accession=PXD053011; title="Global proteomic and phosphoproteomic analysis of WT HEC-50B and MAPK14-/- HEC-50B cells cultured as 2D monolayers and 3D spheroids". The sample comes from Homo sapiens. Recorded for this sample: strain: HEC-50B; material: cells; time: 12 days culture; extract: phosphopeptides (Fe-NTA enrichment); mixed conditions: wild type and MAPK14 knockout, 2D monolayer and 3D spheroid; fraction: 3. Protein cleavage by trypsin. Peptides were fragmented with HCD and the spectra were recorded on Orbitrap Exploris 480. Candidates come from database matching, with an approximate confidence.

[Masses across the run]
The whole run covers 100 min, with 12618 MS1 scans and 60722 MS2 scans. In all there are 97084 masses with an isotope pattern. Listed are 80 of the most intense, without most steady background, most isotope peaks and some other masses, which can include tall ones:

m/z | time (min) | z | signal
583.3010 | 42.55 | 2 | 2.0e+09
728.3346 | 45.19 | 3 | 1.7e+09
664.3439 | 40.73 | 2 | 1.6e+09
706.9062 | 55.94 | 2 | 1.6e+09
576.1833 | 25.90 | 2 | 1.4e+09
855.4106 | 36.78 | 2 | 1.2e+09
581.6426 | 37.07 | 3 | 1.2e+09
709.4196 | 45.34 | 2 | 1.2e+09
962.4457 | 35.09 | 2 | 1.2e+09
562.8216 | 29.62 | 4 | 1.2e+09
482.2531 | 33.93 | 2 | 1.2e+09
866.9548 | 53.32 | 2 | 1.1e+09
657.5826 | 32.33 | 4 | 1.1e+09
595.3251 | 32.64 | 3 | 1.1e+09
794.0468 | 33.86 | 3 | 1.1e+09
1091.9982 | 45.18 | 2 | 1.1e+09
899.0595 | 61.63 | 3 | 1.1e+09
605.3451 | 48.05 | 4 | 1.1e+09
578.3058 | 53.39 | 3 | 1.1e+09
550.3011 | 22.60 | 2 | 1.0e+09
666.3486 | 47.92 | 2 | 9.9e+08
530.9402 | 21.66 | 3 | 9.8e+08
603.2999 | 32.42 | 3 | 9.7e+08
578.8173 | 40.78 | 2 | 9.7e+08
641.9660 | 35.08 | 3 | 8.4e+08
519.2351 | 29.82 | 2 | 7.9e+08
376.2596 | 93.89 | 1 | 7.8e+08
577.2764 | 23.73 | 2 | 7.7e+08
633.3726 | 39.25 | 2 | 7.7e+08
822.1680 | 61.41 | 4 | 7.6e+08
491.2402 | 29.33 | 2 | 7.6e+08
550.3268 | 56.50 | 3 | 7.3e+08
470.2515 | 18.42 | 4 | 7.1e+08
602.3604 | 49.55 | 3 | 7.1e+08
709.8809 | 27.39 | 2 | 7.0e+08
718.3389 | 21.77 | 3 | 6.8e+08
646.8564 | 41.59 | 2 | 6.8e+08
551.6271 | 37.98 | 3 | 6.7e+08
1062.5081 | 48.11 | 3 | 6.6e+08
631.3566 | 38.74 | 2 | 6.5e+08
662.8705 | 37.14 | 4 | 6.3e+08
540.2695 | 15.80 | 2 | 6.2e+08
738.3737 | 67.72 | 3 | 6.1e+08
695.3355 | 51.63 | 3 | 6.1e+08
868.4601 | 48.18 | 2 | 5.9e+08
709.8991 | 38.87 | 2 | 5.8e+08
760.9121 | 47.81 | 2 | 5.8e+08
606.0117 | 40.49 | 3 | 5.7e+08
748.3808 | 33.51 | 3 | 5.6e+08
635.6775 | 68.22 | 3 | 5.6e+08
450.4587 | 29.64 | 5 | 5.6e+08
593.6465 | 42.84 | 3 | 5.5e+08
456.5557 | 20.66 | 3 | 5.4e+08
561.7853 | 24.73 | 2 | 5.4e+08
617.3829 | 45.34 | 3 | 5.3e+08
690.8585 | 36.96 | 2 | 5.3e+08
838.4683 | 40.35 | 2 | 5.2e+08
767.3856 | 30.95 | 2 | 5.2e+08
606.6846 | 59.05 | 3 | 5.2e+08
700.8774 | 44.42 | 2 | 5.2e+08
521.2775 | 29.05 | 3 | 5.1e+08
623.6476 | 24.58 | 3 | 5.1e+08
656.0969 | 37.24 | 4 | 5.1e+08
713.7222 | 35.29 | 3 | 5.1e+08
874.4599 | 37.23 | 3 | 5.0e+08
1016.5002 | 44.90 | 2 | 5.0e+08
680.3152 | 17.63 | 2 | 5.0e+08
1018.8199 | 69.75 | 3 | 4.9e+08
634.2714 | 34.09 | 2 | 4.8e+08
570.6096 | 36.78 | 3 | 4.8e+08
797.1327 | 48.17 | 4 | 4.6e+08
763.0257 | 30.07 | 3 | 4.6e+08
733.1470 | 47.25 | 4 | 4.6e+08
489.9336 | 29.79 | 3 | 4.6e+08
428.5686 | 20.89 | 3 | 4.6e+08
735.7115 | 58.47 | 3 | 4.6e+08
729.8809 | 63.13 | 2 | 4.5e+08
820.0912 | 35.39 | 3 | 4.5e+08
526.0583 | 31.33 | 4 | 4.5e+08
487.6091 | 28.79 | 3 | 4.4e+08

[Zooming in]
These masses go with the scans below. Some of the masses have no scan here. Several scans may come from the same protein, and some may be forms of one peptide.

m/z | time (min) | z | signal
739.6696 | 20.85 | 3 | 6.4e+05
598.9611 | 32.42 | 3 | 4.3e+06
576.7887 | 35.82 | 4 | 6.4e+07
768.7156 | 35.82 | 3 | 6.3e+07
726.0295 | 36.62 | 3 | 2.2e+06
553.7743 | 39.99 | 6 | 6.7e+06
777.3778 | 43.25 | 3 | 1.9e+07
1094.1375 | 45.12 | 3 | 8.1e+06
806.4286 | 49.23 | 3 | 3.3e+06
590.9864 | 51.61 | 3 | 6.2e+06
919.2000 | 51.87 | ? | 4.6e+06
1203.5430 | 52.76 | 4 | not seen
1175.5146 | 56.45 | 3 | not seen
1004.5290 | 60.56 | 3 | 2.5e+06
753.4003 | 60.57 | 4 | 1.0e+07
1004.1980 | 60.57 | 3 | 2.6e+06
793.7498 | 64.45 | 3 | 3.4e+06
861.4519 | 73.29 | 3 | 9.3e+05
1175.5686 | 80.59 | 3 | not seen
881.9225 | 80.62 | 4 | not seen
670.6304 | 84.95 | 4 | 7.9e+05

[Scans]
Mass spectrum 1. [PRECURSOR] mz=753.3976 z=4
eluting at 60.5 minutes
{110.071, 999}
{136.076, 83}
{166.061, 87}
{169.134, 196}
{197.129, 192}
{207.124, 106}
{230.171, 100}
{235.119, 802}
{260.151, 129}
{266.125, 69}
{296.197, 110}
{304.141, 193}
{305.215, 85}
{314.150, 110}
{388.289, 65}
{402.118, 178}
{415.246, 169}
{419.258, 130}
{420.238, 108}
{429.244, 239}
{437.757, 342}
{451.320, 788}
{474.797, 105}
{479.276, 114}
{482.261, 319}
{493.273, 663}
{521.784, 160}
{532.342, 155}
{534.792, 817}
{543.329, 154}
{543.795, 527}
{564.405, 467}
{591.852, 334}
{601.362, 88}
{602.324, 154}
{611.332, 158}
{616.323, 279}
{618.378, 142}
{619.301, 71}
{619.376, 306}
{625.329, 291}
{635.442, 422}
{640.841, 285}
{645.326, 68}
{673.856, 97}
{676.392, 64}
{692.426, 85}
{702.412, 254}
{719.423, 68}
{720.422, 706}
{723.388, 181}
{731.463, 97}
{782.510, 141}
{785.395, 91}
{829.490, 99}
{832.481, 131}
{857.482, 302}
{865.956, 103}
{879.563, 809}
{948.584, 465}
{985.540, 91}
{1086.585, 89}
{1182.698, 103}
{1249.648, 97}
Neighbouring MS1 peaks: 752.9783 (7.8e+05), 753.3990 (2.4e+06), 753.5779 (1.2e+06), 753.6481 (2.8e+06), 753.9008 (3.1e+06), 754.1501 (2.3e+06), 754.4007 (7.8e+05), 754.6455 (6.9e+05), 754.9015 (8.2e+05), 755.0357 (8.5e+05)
What each peak is: H immonium (110.071), Y immonium (136.076), internal PV-CO (169.134), internal PV (197.129), internal PH-CO (207.124), internal PH (235.119), internal HQ (266.125), internal PVV (296.197), cleaved tag (305.215), internal PHS(ph) (402.118), b1 (419.258), b5-H2O²⁺ (420.238), b5²⁺ (429.244), y1 (451.320), y6-H3PO4²⁺ (474.797), internal PVVAD (482.261), b6²⁺ (493.273), b2 (532.342), b7-H2O²⁺ (534.792), y7-H3PO4²⁺ (543.329), b7²⁺ (543.795), y2 (564.405), y8-H3PO4²⁺ (591.852), b3-H2O (601.362), b8-H2O²⁺ (616.323), b3 (619.376), b8²⁺ (625.329), y3 (635.442), y8²⁺ (640.841), b9²⁺ (673.856), a4 (692.426), b4-H2O (702.412), b4 (720.422), b10²⁺ (723.388), y4 (782.510), a5 (829.490), y13-H3PO4²⁺ (832.481), b5 (857.482), b13²⁺ (865.956), y5 (879.563), y6-H3PO4 (948.584), b6 (985.540), b7 (1086.585), y8-H3PO4 (1182.698), b8 (1249.648)
Possible identities:
  (tmtpro)-NLSTHQTYPVVADPHS(ph)PFAIK(tmtpro) - near certain, 99%
From: Paired box protein Pax-8 (PAX8, Q06710)

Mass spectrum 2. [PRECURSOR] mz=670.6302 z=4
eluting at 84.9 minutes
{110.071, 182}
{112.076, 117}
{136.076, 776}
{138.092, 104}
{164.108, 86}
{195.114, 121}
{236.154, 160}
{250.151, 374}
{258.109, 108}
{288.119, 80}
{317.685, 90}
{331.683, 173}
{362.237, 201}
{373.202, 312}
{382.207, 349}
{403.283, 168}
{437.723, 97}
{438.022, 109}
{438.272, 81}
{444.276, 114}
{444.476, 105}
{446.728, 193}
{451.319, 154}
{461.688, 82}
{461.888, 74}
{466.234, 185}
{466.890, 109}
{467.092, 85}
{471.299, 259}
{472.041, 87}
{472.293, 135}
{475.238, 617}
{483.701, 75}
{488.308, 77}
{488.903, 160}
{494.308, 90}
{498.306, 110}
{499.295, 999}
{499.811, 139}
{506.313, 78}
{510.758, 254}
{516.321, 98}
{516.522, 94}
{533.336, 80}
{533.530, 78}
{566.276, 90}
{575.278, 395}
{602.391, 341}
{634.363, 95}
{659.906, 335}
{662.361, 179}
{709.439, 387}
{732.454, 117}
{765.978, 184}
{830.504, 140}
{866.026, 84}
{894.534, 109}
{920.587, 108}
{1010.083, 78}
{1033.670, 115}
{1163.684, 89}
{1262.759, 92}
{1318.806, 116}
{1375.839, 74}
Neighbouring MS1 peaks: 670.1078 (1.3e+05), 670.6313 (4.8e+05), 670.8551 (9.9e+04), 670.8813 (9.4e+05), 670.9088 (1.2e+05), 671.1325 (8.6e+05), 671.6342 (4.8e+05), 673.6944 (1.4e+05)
What each peak is: H immonium (110.071), Y immonium (136.076), b2²⁺ (250.151), internal EGA (258.109), internal TEG (288.119), b3²⁺ (331.683), b1 (362.237), b4-H2O²⁺ (373.202), b4²⁺ (382.207), y4²⁺ (403.283), b5-H2O²⁺ (437.723), b5²⁺ (446.728), y1 (451.319), b6-H2O²⁺ (466.234), a2 (471.299), b6²⁺ (475.238), b2 (499.295), b7²⁺ (510.758), b8-H2O²⁺ (566.276), b8²⁺ (575.278), y8²⁺ (602.391), a3 (634.363), y9²⁺ (659.906), b3 (662.361), y10²⁺ (709.439), y11²⁺ (765.978), y12²⁺ (830.504), y13²⁺ (866.026), y14²⁺ (894.534), y5 (920.587), y6 (1033.670), y9 (1318.806)
Possible identities:
  (tmtpro)-GHYTEGAELVDAVLDVVRK(tmtpro) - near certain, 99%
From: Tubulin beta-4A chain (TUBB4A, P04350) (or a close relative)

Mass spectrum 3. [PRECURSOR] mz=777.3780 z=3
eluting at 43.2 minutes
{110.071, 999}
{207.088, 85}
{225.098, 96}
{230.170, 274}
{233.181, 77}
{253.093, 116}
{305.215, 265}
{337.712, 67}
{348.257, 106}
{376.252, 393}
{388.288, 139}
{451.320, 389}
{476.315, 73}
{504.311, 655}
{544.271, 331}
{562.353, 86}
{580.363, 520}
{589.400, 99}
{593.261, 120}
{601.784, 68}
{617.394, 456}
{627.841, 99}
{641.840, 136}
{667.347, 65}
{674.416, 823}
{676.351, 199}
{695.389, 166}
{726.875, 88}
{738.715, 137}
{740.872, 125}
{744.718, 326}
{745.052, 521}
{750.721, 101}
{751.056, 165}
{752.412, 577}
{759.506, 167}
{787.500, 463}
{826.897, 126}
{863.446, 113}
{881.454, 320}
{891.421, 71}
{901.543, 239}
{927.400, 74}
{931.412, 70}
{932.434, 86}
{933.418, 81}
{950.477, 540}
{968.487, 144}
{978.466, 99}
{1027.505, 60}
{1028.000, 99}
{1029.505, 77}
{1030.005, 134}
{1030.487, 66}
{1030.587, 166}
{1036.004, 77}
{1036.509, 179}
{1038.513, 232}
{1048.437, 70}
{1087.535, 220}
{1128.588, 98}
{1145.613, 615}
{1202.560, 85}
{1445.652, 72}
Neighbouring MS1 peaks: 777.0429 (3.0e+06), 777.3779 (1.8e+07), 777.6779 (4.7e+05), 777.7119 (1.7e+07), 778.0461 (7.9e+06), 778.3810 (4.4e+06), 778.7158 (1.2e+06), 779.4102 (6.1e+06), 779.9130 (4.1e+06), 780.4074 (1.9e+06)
What each peak is: H immonium (110.071), internal DH-CO (225.098), internal DH (253.093), cleaved tag (305.215), a1 (348.257), b1 (376.252), y1 (451.320), a2 (476.315), b2 (504.311), y7-H3PO4²⁺ (544.271), y2-H2O (562.353), y2 (580.363), a3 (589.400), y7²⁺ (593.261), y8-H3PO4²⁺ (601.784), b3 (617.394), b9²⁺ (641.840), b4 (674.416), b10-H3PO4²⁺ (676.351), y3 (695.389), b11-H3PO4²⁺ (740.872), precursor-H3PO4³⁺ (744.718), precursor-H3PO4³⁺+i (745.052), y4 (752.412), a5 (759.506), b5 (787.500), b13-H3PO4²⁺ (826.897), y5-H2O (863.446), y5 (881.454), b14-H3PO4²⁺ (891.421), b6 (901.543), y6-H3PO4 (950.477), b7 (1030.587), y7-H3PO4 (1087.535), b8-NH3 (1128.588), b8 (1145.613), y8-H3PO4 (1202.560), y10-H3PO4 (1445.652)
Possible identities:
  (tmtpro)-AQLGINEDHS(ph)EGDEK(tmtpro) - near certain, 99%
From: Cytospin-A (SPECC1L, Q69YQ0)

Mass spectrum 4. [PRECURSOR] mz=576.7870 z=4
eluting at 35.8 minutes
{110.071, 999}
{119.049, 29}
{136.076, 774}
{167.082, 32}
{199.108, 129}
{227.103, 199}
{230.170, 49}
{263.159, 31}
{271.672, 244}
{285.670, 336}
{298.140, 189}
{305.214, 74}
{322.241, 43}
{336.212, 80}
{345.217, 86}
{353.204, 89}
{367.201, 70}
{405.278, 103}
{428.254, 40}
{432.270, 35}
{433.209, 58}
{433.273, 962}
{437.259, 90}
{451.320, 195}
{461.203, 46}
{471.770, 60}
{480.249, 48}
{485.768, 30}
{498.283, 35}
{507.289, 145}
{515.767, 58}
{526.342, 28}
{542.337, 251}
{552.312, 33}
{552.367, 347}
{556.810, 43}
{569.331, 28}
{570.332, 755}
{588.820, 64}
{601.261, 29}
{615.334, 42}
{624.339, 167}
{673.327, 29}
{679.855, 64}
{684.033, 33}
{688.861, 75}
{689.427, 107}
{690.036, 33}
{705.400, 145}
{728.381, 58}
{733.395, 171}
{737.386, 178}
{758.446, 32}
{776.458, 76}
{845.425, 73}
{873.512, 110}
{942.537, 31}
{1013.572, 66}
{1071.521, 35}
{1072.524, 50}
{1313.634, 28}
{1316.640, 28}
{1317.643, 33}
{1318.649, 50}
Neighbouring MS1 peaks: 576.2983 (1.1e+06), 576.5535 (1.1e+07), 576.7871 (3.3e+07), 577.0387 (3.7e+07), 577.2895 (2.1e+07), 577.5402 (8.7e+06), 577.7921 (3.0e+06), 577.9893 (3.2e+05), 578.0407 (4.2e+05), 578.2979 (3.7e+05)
What each peak is: H immonium (110.071), Y immonium (136.076), internal PE-CO (199.108), internal PE (227.103), b2²⁺ (285.670), internal PEA (298.140), cleaved tag (305.214), y3-H2O²⁺ (336.212), y3²⁺ (345.217), b3²⁺ (367.201), a1 (405.278), y5-H2O²⁺ (428.254), b1 (433.273), y5²⁺ (437.259), y1 (451.320), internal YPEA (461.203), y6-H3PO4²⁺ (471.770), b5²⁺ (480.249), y7-H3PO4²⁺ (507.289), b6²⁺ (515.767), a2 (542.337), y2 (552.367), b2 (570.332), y8-H3PO4²⁺ (588.820), y9-H3PO4²⁺ (624.339), y9²⁺ (673.327), y10-H3PO4²⁺ (688.861), y3 (689.427), a3 (705.400), b3 (733.395), y11-H3PO4²⁺ (737.386), y4-H2O (758.446), y4 (776.458), y5 (873.512), y6-H3PO4 (942.537), y7-H3PO4 (1013.572)
Possible identities:
  (tmtpro)-QHYPEAYAS(ph)PSHTK(tmtpro) - near certain, 99%
From: Paired box protein Pax-8 (PAX8, Q06710)

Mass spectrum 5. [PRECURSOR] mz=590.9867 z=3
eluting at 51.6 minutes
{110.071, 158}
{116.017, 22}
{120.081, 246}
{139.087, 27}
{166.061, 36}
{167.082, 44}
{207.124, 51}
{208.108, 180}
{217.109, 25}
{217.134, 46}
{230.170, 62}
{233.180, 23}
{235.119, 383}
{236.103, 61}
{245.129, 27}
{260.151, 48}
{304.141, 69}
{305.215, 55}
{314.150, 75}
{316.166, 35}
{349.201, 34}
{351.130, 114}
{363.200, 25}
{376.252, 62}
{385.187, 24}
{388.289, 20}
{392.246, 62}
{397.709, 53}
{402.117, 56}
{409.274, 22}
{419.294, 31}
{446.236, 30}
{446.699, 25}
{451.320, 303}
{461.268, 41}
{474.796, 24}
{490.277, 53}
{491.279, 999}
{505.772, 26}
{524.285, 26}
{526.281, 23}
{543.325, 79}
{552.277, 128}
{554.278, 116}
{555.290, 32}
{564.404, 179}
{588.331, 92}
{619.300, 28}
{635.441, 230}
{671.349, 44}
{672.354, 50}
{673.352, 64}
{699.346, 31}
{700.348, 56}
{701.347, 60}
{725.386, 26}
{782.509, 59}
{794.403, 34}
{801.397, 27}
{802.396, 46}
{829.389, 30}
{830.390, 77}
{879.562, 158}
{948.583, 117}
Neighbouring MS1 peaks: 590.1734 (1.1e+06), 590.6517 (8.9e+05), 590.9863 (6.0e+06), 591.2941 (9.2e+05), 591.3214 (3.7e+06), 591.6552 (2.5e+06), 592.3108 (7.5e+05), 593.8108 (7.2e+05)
Compared with scan 1, the neutral mass is about 1239.62 Da lighter. The peaks in common include scan 1's y1, y2, y3, y4 and y5.
What each peak is: H immonium (110.071), F immonium (120.081), internal PH-CO (207.124), internal PF-CO (217.134), internal PH (235.119), internal PF (245.129), cleaved tag (305.215), internal PFA (316.166), b4²⁺ (363.200), b1 (376.252), b5-H3PO4²⁺ (397.709), internal PHS(ph) (402.117), b6-H3PO4²⁺ (446.236), b5²⁺ (446.699), y1 (451.320), y6-H3PO4²⁺ (474.796), b2 (491.279), y7-H3PO4²⁺ (543.325), b8-H3PO4²⁺ (555.290), y2 (564.404), b3 (588.331), y3 (635.441), b4 (725.386), y4 (782.509), y5 (879.562), y6-H3PO4 (948.583)
Possible identities:
  (tmtpro)-ADPHS(ph)PFAIK(tmtpro) - near certain, 99%
From: Paired box protein Pax-8 (PAX8, Q06710)

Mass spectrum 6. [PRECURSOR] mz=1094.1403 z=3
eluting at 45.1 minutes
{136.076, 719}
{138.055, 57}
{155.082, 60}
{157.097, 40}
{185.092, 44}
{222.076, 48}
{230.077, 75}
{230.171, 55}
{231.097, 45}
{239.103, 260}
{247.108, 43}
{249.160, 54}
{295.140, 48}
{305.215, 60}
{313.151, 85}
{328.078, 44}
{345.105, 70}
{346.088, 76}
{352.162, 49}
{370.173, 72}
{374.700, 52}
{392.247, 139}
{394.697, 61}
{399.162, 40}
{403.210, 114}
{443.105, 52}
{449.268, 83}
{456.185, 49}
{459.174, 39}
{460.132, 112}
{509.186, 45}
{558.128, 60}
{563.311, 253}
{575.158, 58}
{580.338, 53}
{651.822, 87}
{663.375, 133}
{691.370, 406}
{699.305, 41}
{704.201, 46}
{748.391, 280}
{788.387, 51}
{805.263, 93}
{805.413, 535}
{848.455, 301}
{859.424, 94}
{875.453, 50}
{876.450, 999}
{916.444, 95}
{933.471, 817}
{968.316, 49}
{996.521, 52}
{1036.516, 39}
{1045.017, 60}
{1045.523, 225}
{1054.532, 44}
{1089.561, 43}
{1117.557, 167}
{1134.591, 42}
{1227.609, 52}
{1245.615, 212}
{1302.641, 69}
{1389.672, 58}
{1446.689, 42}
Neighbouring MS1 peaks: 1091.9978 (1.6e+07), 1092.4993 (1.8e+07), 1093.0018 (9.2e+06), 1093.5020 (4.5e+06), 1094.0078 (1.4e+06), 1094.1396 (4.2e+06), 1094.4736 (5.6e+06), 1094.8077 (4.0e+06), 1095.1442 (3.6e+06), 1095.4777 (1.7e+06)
What each peak is: Y immonium (136.076), internal GP (155.082), internal PS-CO (157.097), internal PS (185.092), internal DN (230.077), internal TE (231.097), y2 (239.103), internal PSQ-H2O (295.140), cleaved tag (305.215), internal PSQ (313.151), internal DND (345.105), internal DDD (346.088), internal GPSQ (370.173), b1 (392.247), b2 (449.268), internal DDDL (459.174), internal DNDD (460.132), internal YTED (509.186), b3 (563.311), a4 (663.375), b4 (691.370), b5 (748.391), b6-NH3 (788.387), b6 (805.413), a7 (848.455), b7-NH3 (859.424), b7 (876.450), b8-NH3 (916.444), b8 (933.471), a10 (1089.561), b10 (1117.557), b11-H2O (1227.609), b11 (1245.615), b12 (1302.641), b13 (1389.672), b14 (1446.689)
Possible identities:
  (tmtpro)-SGNQGGAGPSQGSGGGTGGSVYTEDNDDDLYG - very likely, 90%
From: Transitional endoplasmic reticulum ATPase (VCP, P55072)

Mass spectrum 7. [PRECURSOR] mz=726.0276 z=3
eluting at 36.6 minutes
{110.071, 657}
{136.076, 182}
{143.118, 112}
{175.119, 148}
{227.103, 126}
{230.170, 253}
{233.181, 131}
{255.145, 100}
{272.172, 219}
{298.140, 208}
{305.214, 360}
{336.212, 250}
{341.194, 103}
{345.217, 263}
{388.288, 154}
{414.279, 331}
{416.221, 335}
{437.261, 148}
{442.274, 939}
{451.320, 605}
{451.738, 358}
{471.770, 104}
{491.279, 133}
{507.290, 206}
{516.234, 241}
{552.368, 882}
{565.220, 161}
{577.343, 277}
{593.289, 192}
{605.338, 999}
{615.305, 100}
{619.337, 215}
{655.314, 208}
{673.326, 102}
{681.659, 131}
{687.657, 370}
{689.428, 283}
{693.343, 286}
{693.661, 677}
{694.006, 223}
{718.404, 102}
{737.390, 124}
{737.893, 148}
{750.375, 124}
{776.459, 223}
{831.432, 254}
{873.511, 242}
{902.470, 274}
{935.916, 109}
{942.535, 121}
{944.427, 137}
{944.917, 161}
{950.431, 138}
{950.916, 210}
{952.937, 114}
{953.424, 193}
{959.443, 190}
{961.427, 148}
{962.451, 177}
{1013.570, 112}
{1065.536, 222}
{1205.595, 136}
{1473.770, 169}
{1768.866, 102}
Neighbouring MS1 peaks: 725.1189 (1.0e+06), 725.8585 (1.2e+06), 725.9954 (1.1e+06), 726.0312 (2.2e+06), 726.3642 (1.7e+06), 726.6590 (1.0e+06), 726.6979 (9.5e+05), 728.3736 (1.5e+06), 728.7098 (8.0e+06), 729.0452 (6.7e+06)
Compared with scan 4, this peptide measures about 128.06 Da lighter. Recurring here: scan 4's y1, y2, y3, y3²⁺, y4, y5, y5²⁺ and y9²⁺. Moved by the same mass, divided by the ion's charge: that scan's b2 to 442.274 (b1 here), b3 to 605.338 (b2 here), b5²⁺ to 416.221 (b4²⁺ here), b6²⁺ to 451.738 (b5²⁺ here).
What each peak is: H immonium (110.071), Y immonium (136.076), internal PE (227.103), internal PEA (298.140), cleaved tag (305.214), y3-H2O²⁺ (336.212), y3²⁺ (345.217), a1 (414.279), b4²⁺ (416.221), y5²⁺ (437.261), b1 (442.274), y1 (451.320), b5²⁺ (451.738), y6-H3PO4²⁺ (471.770), y7-H3PO4²⁺ (507.290), y2 (552.368), a2 (577.343), b2 (605.338), y9²⁺ (673.326), y3 (689.428), y11-H3PO4²⁺ (737.390), y11-H3PO4²⁺+i (737.893), y4 (776.459), b4 (831.432), y5 (873.511), b5 (902.470), y6-H3PO4 (942.535), y7-H3PO4 (1013.570), b6 (1065.536), b8-H3PO4 (1205.595), y11-H3PO4 (1473.770)
Possible identities:
  (tmtpro)-HYPEAYAS(ph)PSHTK(tmtpro) - near certain, 99%
From: Paired box protein Pax-8 (PAX8, Q06710)

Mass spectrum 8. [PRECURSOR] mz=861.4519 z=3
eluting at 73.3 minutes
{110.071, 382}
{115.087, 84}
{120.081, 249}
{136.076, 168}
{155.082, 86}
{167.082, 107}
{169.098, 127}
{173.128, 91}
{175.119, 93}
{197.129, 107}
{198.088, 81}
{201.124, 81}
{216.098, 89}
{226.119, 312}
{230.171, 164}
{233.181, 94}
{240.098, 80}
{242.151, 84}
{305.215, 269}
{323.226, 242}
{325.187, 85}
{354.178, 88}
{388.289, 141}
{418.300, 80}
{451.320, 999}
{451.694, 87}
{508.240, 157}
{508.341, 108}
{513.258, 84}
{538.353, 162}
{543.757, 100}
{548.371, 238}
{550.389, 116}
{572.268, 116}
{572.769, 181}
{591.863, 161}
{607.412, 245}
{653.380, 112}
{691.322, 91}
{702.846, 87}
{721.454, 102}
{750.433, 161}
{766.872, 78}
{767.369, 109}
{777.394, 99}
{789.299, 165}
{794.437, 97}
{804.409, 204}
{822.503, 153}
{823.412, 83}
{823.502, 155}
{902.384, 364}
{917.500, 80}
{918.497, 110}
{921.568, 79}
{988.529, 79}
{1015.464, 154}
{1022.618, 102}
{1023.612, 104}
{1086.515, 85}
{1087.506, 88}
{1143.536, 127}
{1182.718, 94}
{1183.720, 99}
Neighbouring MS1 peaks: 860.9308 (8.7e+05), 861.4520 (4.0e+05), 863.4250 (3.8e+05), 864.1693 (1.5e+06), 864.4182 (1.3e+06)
What each peak is: internal LAG (242.151), cleaved tag (305.215), y1 (451.320), y2 (550.389), y3 (607.412), b4-H3PO4 (691.322), y4 (721.454), b4 (789.299), b5-H3PO4 (804.409), y5 (822.503), y5+i (823.502), b5 (902.384), b6-H3PO4 (917.500), b6-H3PO4+i (918.497), y6 (921.568), b7-H3PO4 (988.529), b6 (1015.464), y7 (1022.618), y7+i (1023.612), b7 (1086.515), b8 (1143.536)
Possible identities:
  (tmtpro)-SS(ph)DDLLAGMAGGVTVTNGVK(tmtpro) at M+2 - likely, 75%
  (tmtpro)-S(ph)SDDLLAGMAGGVTVTNGVK(tmtpro) at M+2 - long shot, 20%
Same sequence; the site is what is uncertain.
From: Cytospin-A (SPECC1L, Q69YQ0)

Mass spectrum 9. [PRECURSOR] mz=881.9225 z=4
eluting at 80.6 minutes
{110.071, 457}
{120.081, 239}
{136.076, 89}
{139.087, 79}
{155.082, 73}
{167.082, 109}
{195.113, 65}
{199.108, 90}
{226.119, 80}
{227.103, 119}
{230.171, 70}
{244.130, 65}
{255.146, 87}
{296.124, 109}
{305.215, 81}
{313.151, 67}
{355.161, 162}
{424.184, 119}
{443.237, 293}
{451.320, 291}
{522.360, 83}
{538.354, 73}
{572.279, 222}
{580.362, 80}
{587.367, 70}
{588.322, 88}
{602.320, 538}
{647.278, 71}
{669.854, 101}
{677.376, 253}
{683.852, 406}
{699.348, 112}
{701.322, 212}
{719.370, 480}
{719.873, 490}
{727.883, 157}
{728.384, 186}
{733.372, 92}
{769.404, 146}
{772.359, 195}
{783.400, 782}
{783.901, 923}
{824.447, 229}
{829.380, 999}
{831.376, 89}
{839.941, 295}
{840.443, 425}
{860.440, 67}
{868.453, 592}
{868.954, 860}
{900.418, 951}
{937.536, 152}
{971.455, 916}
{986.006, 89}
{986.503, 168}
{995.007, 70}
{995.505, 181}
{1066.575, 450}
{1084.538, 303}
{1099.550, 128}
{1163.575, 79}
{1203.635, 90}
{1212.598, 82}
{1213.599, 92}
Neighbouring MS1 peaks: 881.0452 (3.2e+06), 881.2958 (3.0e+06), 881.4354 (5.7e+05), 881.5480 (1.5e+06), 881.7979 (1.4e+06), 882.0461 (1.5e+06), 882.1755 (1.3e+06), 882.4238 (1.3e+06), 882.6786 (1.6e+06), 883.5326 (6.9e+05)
What each peak is: H immonium (110.071), F immonium (120.081), Y immonium (136.076), internal GP (155.082), internal PE-CO (199.108), internal PE (227.103), y2-NH3 (255.146), cleaved tag (305.215), internal PEQ (355.161), y5 (443.237), y6 (572.279), b8²⁺ (602.320), b4 (677.376), b9²⁺ (683.852), y7 (701.322), b10²⁺ (719.370), b10²⁺+i (719.873), y8 (772.359), b11²⁺ (783.400), b11²⁺+i (783.901), b5 (824.447), y9 (829.380), b12²⁺ (839.941), b12²⁺+i (840.443), b13²⁺ (868.453), b13²⁺+i (868.954), y10 (900.418), b6 (937.536), y11 (971.455), b16-H3PO4²⁺ (995.007), b7 (1066.575), y12 (1084.538), b8 (1203.635), y13 (1212.598), y13+i (1213.599)
Possible identities:
  (tmtpro)-SLGDFIEHYAQLGPSS(ph)PEQLAAGAEEGGGPR - very likely, 85%
  (tmtpro)-SLGDFIEHYAQLGPS(ph)SPEQLAAGAEEGGGPR - long shot, 15%
Same sequence; the site is what is uncertain.
From: Transcriptional regulator protein Pur-beta (PURB, Q96QR8)

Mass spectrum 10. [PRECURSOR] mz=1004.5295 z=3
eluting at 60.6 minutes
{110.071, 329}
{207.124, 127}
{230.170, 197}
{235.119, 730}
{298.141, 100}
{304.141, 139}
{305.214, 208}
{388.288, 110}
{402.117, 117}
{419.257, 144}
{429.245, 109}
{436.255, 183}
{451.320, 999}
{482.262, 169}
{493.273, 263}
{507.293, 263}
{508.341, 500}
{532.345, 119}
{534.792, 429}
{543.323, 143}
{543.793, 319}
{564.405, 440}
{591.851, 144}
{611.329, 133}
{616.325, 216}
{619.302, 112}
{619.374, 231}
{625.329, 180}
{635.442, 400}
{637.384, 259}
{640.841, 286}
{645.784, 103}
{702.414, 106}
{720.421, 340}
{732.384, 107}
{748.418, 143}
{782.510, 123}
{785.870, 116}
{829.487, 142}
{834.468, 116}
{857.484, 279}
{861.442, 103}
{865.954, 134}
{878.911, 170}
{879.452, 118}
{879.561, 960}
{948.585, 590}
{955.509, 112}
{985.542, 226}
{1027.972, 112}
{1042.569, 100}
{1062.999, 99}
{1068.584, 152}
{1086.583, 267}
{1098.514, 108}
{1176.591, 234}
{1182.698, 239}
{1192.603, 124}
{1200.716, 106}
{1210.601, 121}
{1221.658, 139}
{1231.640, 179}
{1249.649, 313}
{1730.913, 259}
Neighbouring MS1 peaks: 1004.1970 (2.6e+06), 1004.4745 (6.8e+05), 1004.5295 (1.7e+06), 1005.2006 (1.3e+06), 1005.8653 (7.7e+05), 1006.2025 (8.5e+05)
What each peak is: H immonium (110.071), internal PH-CO (207.124), internal PH (235.119), cleaved tag (305.214), internal PHS(ph) (402.117), b1 (419.257), b5²⁺ (429.245), y1 (451.320), internal PVVAD (482.262), b6²⁺ (493.273), b2 (532.345), b7-H2O²⁺ (534.792), y7-H3PO4²⁺ (543.323), b7²⁺ (543.793), y2 (564.405), y8-H3PO4²⁺ (591.851), b8-H2O²⁺ (616.325), b3 (619.374), b8²⁺ (625.329), y3 (635.442), y8²⁺ (640.841), b4-H2O (702.414), b4 (720.421), y4 (782.510), a5 (829.487), b5 (857.484), b13²⁺ (865.954), y5 (879.561), y6-H3PO4 (948.585), b6 (985.542), b7-H2O (1068.584), b7 (1086.583), y8-H3PO4 (1182.698), a8 (1221.658), b8-H2O (1231.640), b8 (1249.649), b13 (1730.913)
Possible identities:
  (tmtpro)-NLSTHQTYPVVADPHS(ph)PFAIK(tmtpro) at M+1 - near certain, 99%
From: Paired box protein Pax-8 (PAX8, Q06710)

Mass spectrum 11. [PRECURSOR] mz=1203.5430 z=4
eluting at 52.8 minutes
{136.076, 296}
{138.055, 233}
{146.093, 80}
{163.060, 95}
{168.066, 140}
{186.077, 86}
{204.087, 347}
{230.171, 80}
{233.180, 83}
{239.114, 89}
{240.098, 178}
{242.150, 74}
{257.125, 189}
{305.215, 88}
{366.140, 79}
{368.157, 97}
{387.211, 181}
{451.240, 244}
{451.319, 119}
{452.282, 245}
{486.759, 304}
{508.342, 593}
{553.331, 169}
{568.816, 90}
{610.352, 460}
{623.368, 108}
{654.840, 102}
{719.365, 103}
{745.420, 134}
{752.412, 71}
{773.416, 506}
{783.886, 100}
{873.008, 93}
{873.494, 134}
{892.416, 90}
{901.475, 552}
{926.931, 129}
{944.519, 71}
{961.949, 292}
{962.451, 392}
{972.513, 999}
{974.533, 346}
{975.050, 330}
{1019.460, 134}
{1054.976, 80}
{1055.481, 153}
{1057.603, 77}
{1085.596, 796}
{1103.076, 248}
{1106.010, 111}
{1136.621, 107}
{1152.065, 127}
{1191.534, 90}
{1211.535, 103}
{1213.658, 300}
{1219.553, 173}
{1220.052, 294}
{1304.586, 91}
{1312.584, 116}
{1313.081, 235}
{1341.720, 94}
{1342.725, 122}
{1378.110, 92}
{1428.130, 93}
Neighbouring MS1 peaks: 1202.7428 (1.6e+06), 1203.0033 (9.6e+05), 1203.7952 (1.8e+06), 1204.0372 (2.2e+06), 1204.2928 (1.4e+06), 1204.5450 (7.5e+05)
What each peak is: Y immonium (136.076), internal IQ (242.150), internal QQ (257.125), cleaved tag (305.215), y1 (451.319), b1 (452.282), y2 (508.342), b2 (553.331), y7²⁺ (568.816), b3 (610.352), y3 (623.368), y9²⁺ (654.840), y10²⁺ (719.365), a4 (745.420), y4 (752.412), b4 (773.416), y11²⁺ (783.886), b5 (901.475), a6 (944.519), y15-H3PO4²⁺ (961.949), y15-H3PO4²⁺+i (962.451), b6 (972.513), y16-H3PO4²⁺ (1019.460), y17-H3PO4²⁺ (1054.976), y17-H3PO4²⁺+i (1055.481), a7 (1057.603), b7 (1085.596), y7 (1136.621), b8 (1213.658), y21-H3PO4²⁺ (1219.553), y21-H3PO4²⁺+i (1220.052), y23-H3PO4²⁺ (1312.584), y23-H3PO4²⁺+i (1313.081), b9 (1341.720), b9+i (1342.725)
Possible identities:
  (tmtpro)-FTGYQAIQQQSSSETEGEGGNTADAS(ph)SEEEGDRVEEDGK(tmtpro) - toss-up, 55%
  (tmtpro)-FTGYQAIQQQSSSETEGEGGNTADASS(ph)EEEGDRVEEDGK(tmtpro) - toss-up, 45%
Same sequence; the site is what is uncertain.
From: Hepatoma-derived growth factor-related protein 3 (HDGFL3, Q9Y3E1)

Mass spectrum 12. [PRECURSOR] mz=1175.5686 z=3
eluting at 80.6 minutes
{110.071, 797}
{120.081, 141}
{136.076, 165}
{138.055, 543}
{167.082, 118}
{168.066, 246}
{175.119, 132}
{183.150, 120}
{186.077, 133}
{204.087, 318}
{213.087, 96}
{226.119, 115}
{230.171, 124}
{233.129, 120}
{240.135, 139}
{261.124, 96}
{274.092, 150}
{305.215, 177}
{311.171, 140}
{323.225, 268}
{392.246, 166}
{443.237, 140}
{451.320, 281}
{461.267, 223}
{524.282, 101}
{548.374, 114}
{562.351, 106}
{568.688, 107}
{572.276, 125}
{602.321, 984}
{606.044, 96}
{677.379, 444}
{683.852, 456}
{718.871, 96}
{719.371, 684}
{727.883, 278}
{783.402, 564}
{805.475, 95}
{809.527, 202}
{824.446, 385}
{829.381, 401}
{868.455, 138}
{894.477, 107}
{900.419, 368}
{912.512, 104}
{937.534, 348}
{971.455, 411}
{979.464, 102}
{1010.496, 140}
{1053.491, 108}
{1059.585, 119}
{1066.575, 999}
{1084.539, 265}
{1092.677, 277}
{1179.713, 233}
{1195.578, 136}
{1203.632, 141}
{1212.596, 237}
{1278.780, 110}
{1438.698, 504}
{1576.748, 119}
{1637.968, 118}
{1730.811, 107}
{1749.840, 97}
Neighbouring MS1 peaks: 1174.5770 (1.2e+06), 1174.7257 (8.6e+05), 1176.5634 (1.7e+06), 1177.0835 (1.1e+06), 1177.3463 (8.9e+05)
The same neutral mass as scan 9, at another charge and at about the same time. The peaks in common include that scan's b13²⁺, y5, y6, y9, y10, y11, y12 and y13.
What each peak is: H immonium (110.071), F immonium (120.081), Y immonium (136.076), y1 (175.119), cleaved tag (305.215), b1 (392.246), y5 (443.237), b3 (562.351), y6 (572.276), b8²⁺ (602.321), b4 (677.379), b9²⁺ (683.852), b10²⁺ (719.371), b11²⁺ (783.402), b5 (824.446), y9 (829.381), b13²⁺ (868.455), y10 (900.419), b6 (937.534), y11 (971.455), b7 (1066.575), y12 (1084.539), y13-NH3 (1195.578), b8 (1203.632), y13 (1212.596), y15 (1438.698)
Possible identities:
  (tmtpro)-SLGDFIEHYAQLGPSS(ph)PEQLAAGAEEGGGPR - likely, 80%
  (tmtpro)-SLGDFIEHYAQLGPS(ph)SPEQLAAGAEEGGGPR - long shot, 10%
Same sequence; the site is what is uncertain.
From: Transcriptional regulator protein Pur-beta (PURB, Q96QR8)

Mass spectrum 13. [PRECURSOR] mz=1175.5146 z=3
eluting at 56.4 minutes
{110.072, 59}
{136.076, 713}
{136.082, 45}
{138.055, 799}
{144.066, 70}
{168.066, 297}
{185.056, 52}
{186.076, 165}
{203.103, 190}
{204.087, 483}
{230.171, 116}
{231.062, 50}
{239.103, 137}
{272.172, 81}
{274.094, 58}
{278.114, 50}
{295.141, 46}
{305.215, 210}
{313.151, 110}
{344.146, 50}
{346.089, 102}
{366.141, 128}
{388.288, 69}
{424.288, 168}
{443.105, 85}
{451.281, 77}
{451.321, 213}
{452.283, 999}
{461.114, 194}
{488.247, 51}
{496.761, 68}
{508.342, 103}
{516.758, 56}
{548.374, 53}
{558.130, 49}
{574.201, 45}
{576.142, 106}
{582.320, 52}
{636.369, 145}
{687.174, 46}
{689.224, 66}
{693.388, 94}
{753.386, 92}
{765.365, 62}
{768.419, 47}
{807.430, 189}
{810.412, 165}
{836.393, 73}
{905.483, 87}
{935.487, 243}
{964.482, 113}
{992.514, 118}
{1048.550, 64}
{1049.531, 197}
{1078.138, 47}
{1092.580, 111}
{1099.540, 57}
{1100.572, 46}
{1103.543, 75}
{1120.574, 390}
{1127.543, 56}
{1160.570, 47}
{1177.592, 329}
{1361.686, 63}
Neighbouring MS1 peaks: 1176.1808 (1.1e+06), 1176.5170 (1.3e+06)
Against scan 6, the neutral mass is about 244.12 Da heavier. Shared peaks include scan 6's y2. Moved by the same mass: that scan's b1 to 636.369 (b3 here), b2 to 693.388 (b4 here), b3 to 807.430 (b5 here), b4 to 935.487 (b6 here), b5 to 992.514 (b7 here).
What each peak is: Y immonium (136.076), internal DD (231.062), y2 (239.103), internal PSQ-H2O (295.141), cleaved tag (305.215), internal PSQ (313.151), internal DDL (344.146), internal DDD (346.089), a1 (424.288), b1 (452.283), b3 (636.369), b4 (693.388), b5 (807.430), b6 (935.487), b7 (992.514), b8 (1049.531), a9 (1092.580), b9-NH3 (1103.543), b9 (1120.574), b10-NH3 (1160.570), b10 (1177.592), b12 (1361.686)
Possible identities:
  (tmtpro)-FPSGNQGGAGPSQGSGGGTGGSVYTEDNDDDLYG - very likely, 90%
From: Transitional endoplasmic reticulum ATPase (VCP, P55072)

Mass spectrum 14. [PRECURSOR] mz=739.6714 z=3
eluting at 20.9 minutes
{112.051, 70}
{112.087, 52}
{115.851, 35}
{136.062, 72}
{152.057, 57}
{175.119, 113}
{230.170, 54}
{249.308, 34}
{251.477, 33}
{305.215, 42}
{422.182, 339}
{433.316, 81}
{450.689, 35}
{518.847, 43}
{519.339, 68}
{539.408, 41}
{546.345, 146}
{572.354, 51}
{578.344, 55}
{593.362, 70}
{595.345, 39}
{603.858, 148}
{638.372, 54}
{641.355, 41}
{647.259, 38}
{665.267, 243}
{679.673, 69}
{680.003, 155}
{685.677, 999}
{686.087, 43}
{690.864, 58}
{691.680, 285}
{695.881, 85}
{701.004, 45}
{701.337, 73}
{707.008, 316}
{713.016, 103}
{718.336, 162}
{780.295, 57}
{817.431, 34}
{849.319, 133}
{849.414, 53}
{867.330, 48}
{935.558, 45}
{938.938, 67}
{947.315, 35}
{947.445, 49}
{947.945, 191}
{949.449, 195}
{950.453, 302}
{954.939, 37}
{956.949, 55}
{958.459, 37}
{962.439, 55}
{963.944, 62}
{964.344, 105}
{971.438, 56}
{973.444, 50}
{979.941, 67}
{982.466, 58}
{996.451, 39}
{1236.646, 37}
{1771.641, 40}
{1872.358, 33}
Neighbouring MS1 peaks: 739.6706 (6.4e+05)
What each peak is: R-NH3 immonium (112.087), y1 (175.119), cleaved tag (305.215), y3 (422.182), b4²⁺ (578.344), y5-H2O (647.259), y5 (665.267), precursor-H3PO4³⁺ (707.008), precursor-CH4SO³⁺ (718.336), y6 (780.295), y7-H3PO4 (849.319), y8-H3PO4 (964.344)
Possible identities:
  (tmtpro)-RK(tmtpro)M(ox)DDS(ph)DQDSC(cam)R - very likely, 85%
  something unlisted - long shot, 15%
From: Paired box protein Pax-8 (PAX8, Q06710)

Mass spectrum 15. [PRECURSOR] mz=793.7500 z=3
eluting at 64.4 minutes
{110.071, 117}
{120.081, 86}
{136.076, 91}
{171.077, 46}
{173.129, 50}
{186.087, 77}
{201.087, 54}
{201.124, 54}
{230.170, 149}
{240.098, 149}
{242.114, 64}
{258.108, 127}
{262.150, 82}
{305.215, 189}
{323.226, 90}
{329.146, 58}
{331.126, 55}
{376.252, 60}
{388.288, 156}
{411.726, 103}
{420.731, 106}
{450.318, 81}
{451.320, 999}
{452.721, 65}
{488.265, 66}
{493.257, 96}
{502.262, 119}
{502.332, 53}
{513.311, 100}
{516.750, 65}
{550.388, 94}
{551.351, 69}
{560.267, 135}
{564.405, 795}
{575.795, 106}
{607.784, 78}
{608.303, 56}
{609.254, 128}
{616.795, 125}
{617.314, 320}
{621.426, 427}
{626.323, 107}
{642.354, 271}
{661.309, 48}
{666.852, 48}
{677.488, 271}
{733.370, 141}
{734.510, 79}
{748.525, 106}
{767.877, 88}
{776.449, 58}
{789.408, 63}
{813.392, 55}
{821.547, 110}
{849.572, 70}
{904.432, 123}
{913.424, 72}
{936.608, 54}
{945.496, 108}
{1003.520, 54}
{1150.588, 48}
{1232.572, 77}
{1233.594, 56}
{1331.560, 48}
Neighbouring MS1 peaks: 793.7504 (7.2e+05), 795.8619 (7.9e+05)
What each peak is: b2 (201.087), b3-H2O (240.098), b3 (258.108), cleaved tag (305.215), b4 (329.146), internal SGAD (331.126), y1 (451.320), y2 (564.405), b10-H3PO4²⁺ (616.795), y3 (677.488), y4 (748.525), y5 (849.572), y6 (936.608), b7-H3PO4 (945.496), b10-H3PO4 (1232.572)
Possible identities:
  (ac)-ASGADS(ph)K(tmtpro)GDDLSTAILK(tmtpro) - near certain, 98%
From: Transitional endoplasmic reticulum ATPase (VCP, P55072)

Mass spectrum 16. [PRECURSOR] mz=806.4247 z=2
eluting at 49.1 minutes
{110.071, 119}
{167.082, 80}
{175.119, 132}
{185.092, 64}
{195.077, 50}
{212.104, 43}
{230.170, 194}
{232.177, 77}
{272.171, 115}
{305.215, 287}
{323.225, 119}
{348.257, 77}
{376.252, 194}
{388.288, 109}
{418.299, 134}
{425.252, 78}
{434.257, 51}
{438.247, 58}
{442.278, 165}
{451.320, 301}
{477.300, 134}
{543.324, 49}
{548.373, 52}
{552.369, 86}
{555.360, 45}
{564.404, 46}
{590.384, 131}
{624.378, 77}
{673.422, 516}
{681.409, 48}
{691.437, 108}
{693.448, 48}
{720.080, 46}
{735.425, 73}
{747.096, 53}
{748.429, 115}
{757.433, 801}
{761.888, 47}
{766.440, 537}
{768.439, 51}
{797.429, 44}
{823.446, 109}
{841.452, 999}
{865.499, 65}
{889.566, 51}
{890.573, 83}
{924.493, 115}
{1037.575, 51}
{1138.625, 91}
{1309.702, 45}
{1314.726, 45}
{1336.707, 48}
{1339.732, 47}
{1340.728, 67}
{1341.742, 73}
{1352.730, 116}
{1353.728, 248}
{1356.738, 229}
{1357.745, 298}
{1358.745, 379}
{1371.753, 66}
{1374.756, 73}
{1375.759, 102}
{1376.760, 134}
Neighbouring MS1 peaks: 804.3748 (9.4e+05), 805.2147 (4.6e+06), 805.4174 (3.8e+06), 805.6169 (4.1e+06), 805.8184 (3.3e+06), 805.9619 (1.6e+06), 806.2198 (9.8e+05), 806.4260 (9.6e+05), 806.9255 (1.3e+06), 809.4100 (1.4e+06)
What each peak is: internal PS-H2O (167.082), y1 (175.119), internal PS (185.092), cleaved tag (305.215), a1 (348.257), b1 (376.252), y4-NH3 (425.252), y4 (442.278), b2 (477.300), y5 (543.324), b3 (590.384), b4-H3PO4 (673.422), precursor-H3PO4²⁺ (757.433), y8-H2O (823.446), y8 (841.452), y9-H3PO4 (924.493), y10-H3PO4 (1037.575), y11-H3PO4 (1138.625)
Possible identities:
  (tmtpro)-ATLT(ph)PSNTPLGR - near certain, 98%
From: Paired box protein Pax-8 (PAX8, Q06710)

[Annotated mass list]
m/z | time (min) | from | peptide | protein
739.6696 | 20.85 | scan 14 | (tmtpro)-RK(tmtpro)M(ox)DDS(ph)DQDSC(cam)R | PAX8
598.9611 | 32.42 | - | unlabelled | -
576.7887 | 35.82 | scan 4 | (tmtpro)-QHYPEAYAS(ph)PSHTK(tmtpro) | PAX8
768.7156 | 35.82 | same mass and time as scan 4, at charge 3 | (tmtpro)-QHYPEAYAS(ph)PSHTK(tmtpro) | PAX8
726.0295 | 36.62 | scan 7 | (tmtpro)-HYPEAYAS(ph)PSHTK(tmtpro) | PAX8
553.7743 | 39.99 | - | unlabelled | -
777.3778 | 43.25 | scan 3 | (tmtpro)-AQLGINEDHS(ph)EGDEK(tmtpro) | SPECC1L
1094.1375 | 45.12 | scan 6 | (tmtpro)-SGNQGGAGPSQGSGGGTGGSVYTEDNDDDLYG | VCP
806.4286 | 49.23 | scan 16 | (tmtpro)-ATLT(ph)PSNTPLGR | PAX8
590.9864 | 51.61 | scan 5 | (tmtpro)-ADPHS(ph)PFAIK(tmtpro) | PAX8
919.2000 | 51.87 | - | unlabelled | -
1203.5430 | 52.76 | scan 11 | (tmtpro)-FTGYQAIQQQSSSETEGEGGNTADAS(ph)SEEEGDRVEEDGK(tmtpro) (site uncertain) | HDGFL3
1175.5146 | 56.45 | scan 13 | (tmtpro)-FPSGNQGGAGPSQGSGGGTGGSVYTEDNDDDLYG | VCP
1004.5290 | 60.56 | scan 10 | (tmtpro)-NLSTHQTYPVVADPHS(ph)PFAIK(tmtpro) at M+1 | PAX8
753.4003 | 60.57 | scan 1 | (tmtpro)-NLSTHQTYPVVADPHS(ph)PFAIK(tmtpro) | PAX8
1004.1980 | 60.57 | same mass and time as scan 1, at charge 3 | (tmtpro)-NLSTHQTYPVVADPHS(ph)PFAIK(tmtpro) | PAX8
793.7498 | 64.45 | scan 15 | (ac)-ASGADS(ph)K(tmtpro)GDDLSTAILK(tmtpro) | VCP
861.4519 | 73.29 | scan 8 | (tmtpro)-SS(ph)DDLLAGMAGGVTVTNGVK(tmtpro) at M+2 (site uncertain) | SPECC1L
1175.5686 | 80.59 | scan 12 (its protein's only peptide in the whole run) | (tmtpro)-SLGDFIEHYAQLGPSS(ph)PEQLAAGAEEGGGPR (site uncertain) | PURB (rests on one peptide)
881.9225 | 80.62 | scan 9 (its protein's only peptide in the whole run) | (tmtpro)-SLGDFIEHYAQLGPSS(ph)PEQLAAGAEEGGGPR (site uncertain) | PURB (rests on one peptide)
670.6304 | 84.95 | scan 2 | (tmtpro)-GHYTEGAELVDAVLDVVRK(tmtpro) | TUBB4A (or a close relative)

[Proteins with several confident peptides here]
- Scans 1, 4, 5, 7, 10, 14 and 16: 6 peptides of Paired box protein Pax-8 (PAX8, Q06710). These scans cover residues 196-207, 243-256 and 276-308 of its 450 residues.
- Scans 3 and 8: 2 peptides of Cytospin-A (SPECC1L, Q69YQ0). These scans cover residues 54-73 and 211-225 of its 1117 residues.
- Scans 6, 13 and 15: 3 peptides of Transitional endoplasmic reticulum ATPase (VCP, P55072). These scans cover residues 2-18 and 773-806 of its 806 residues.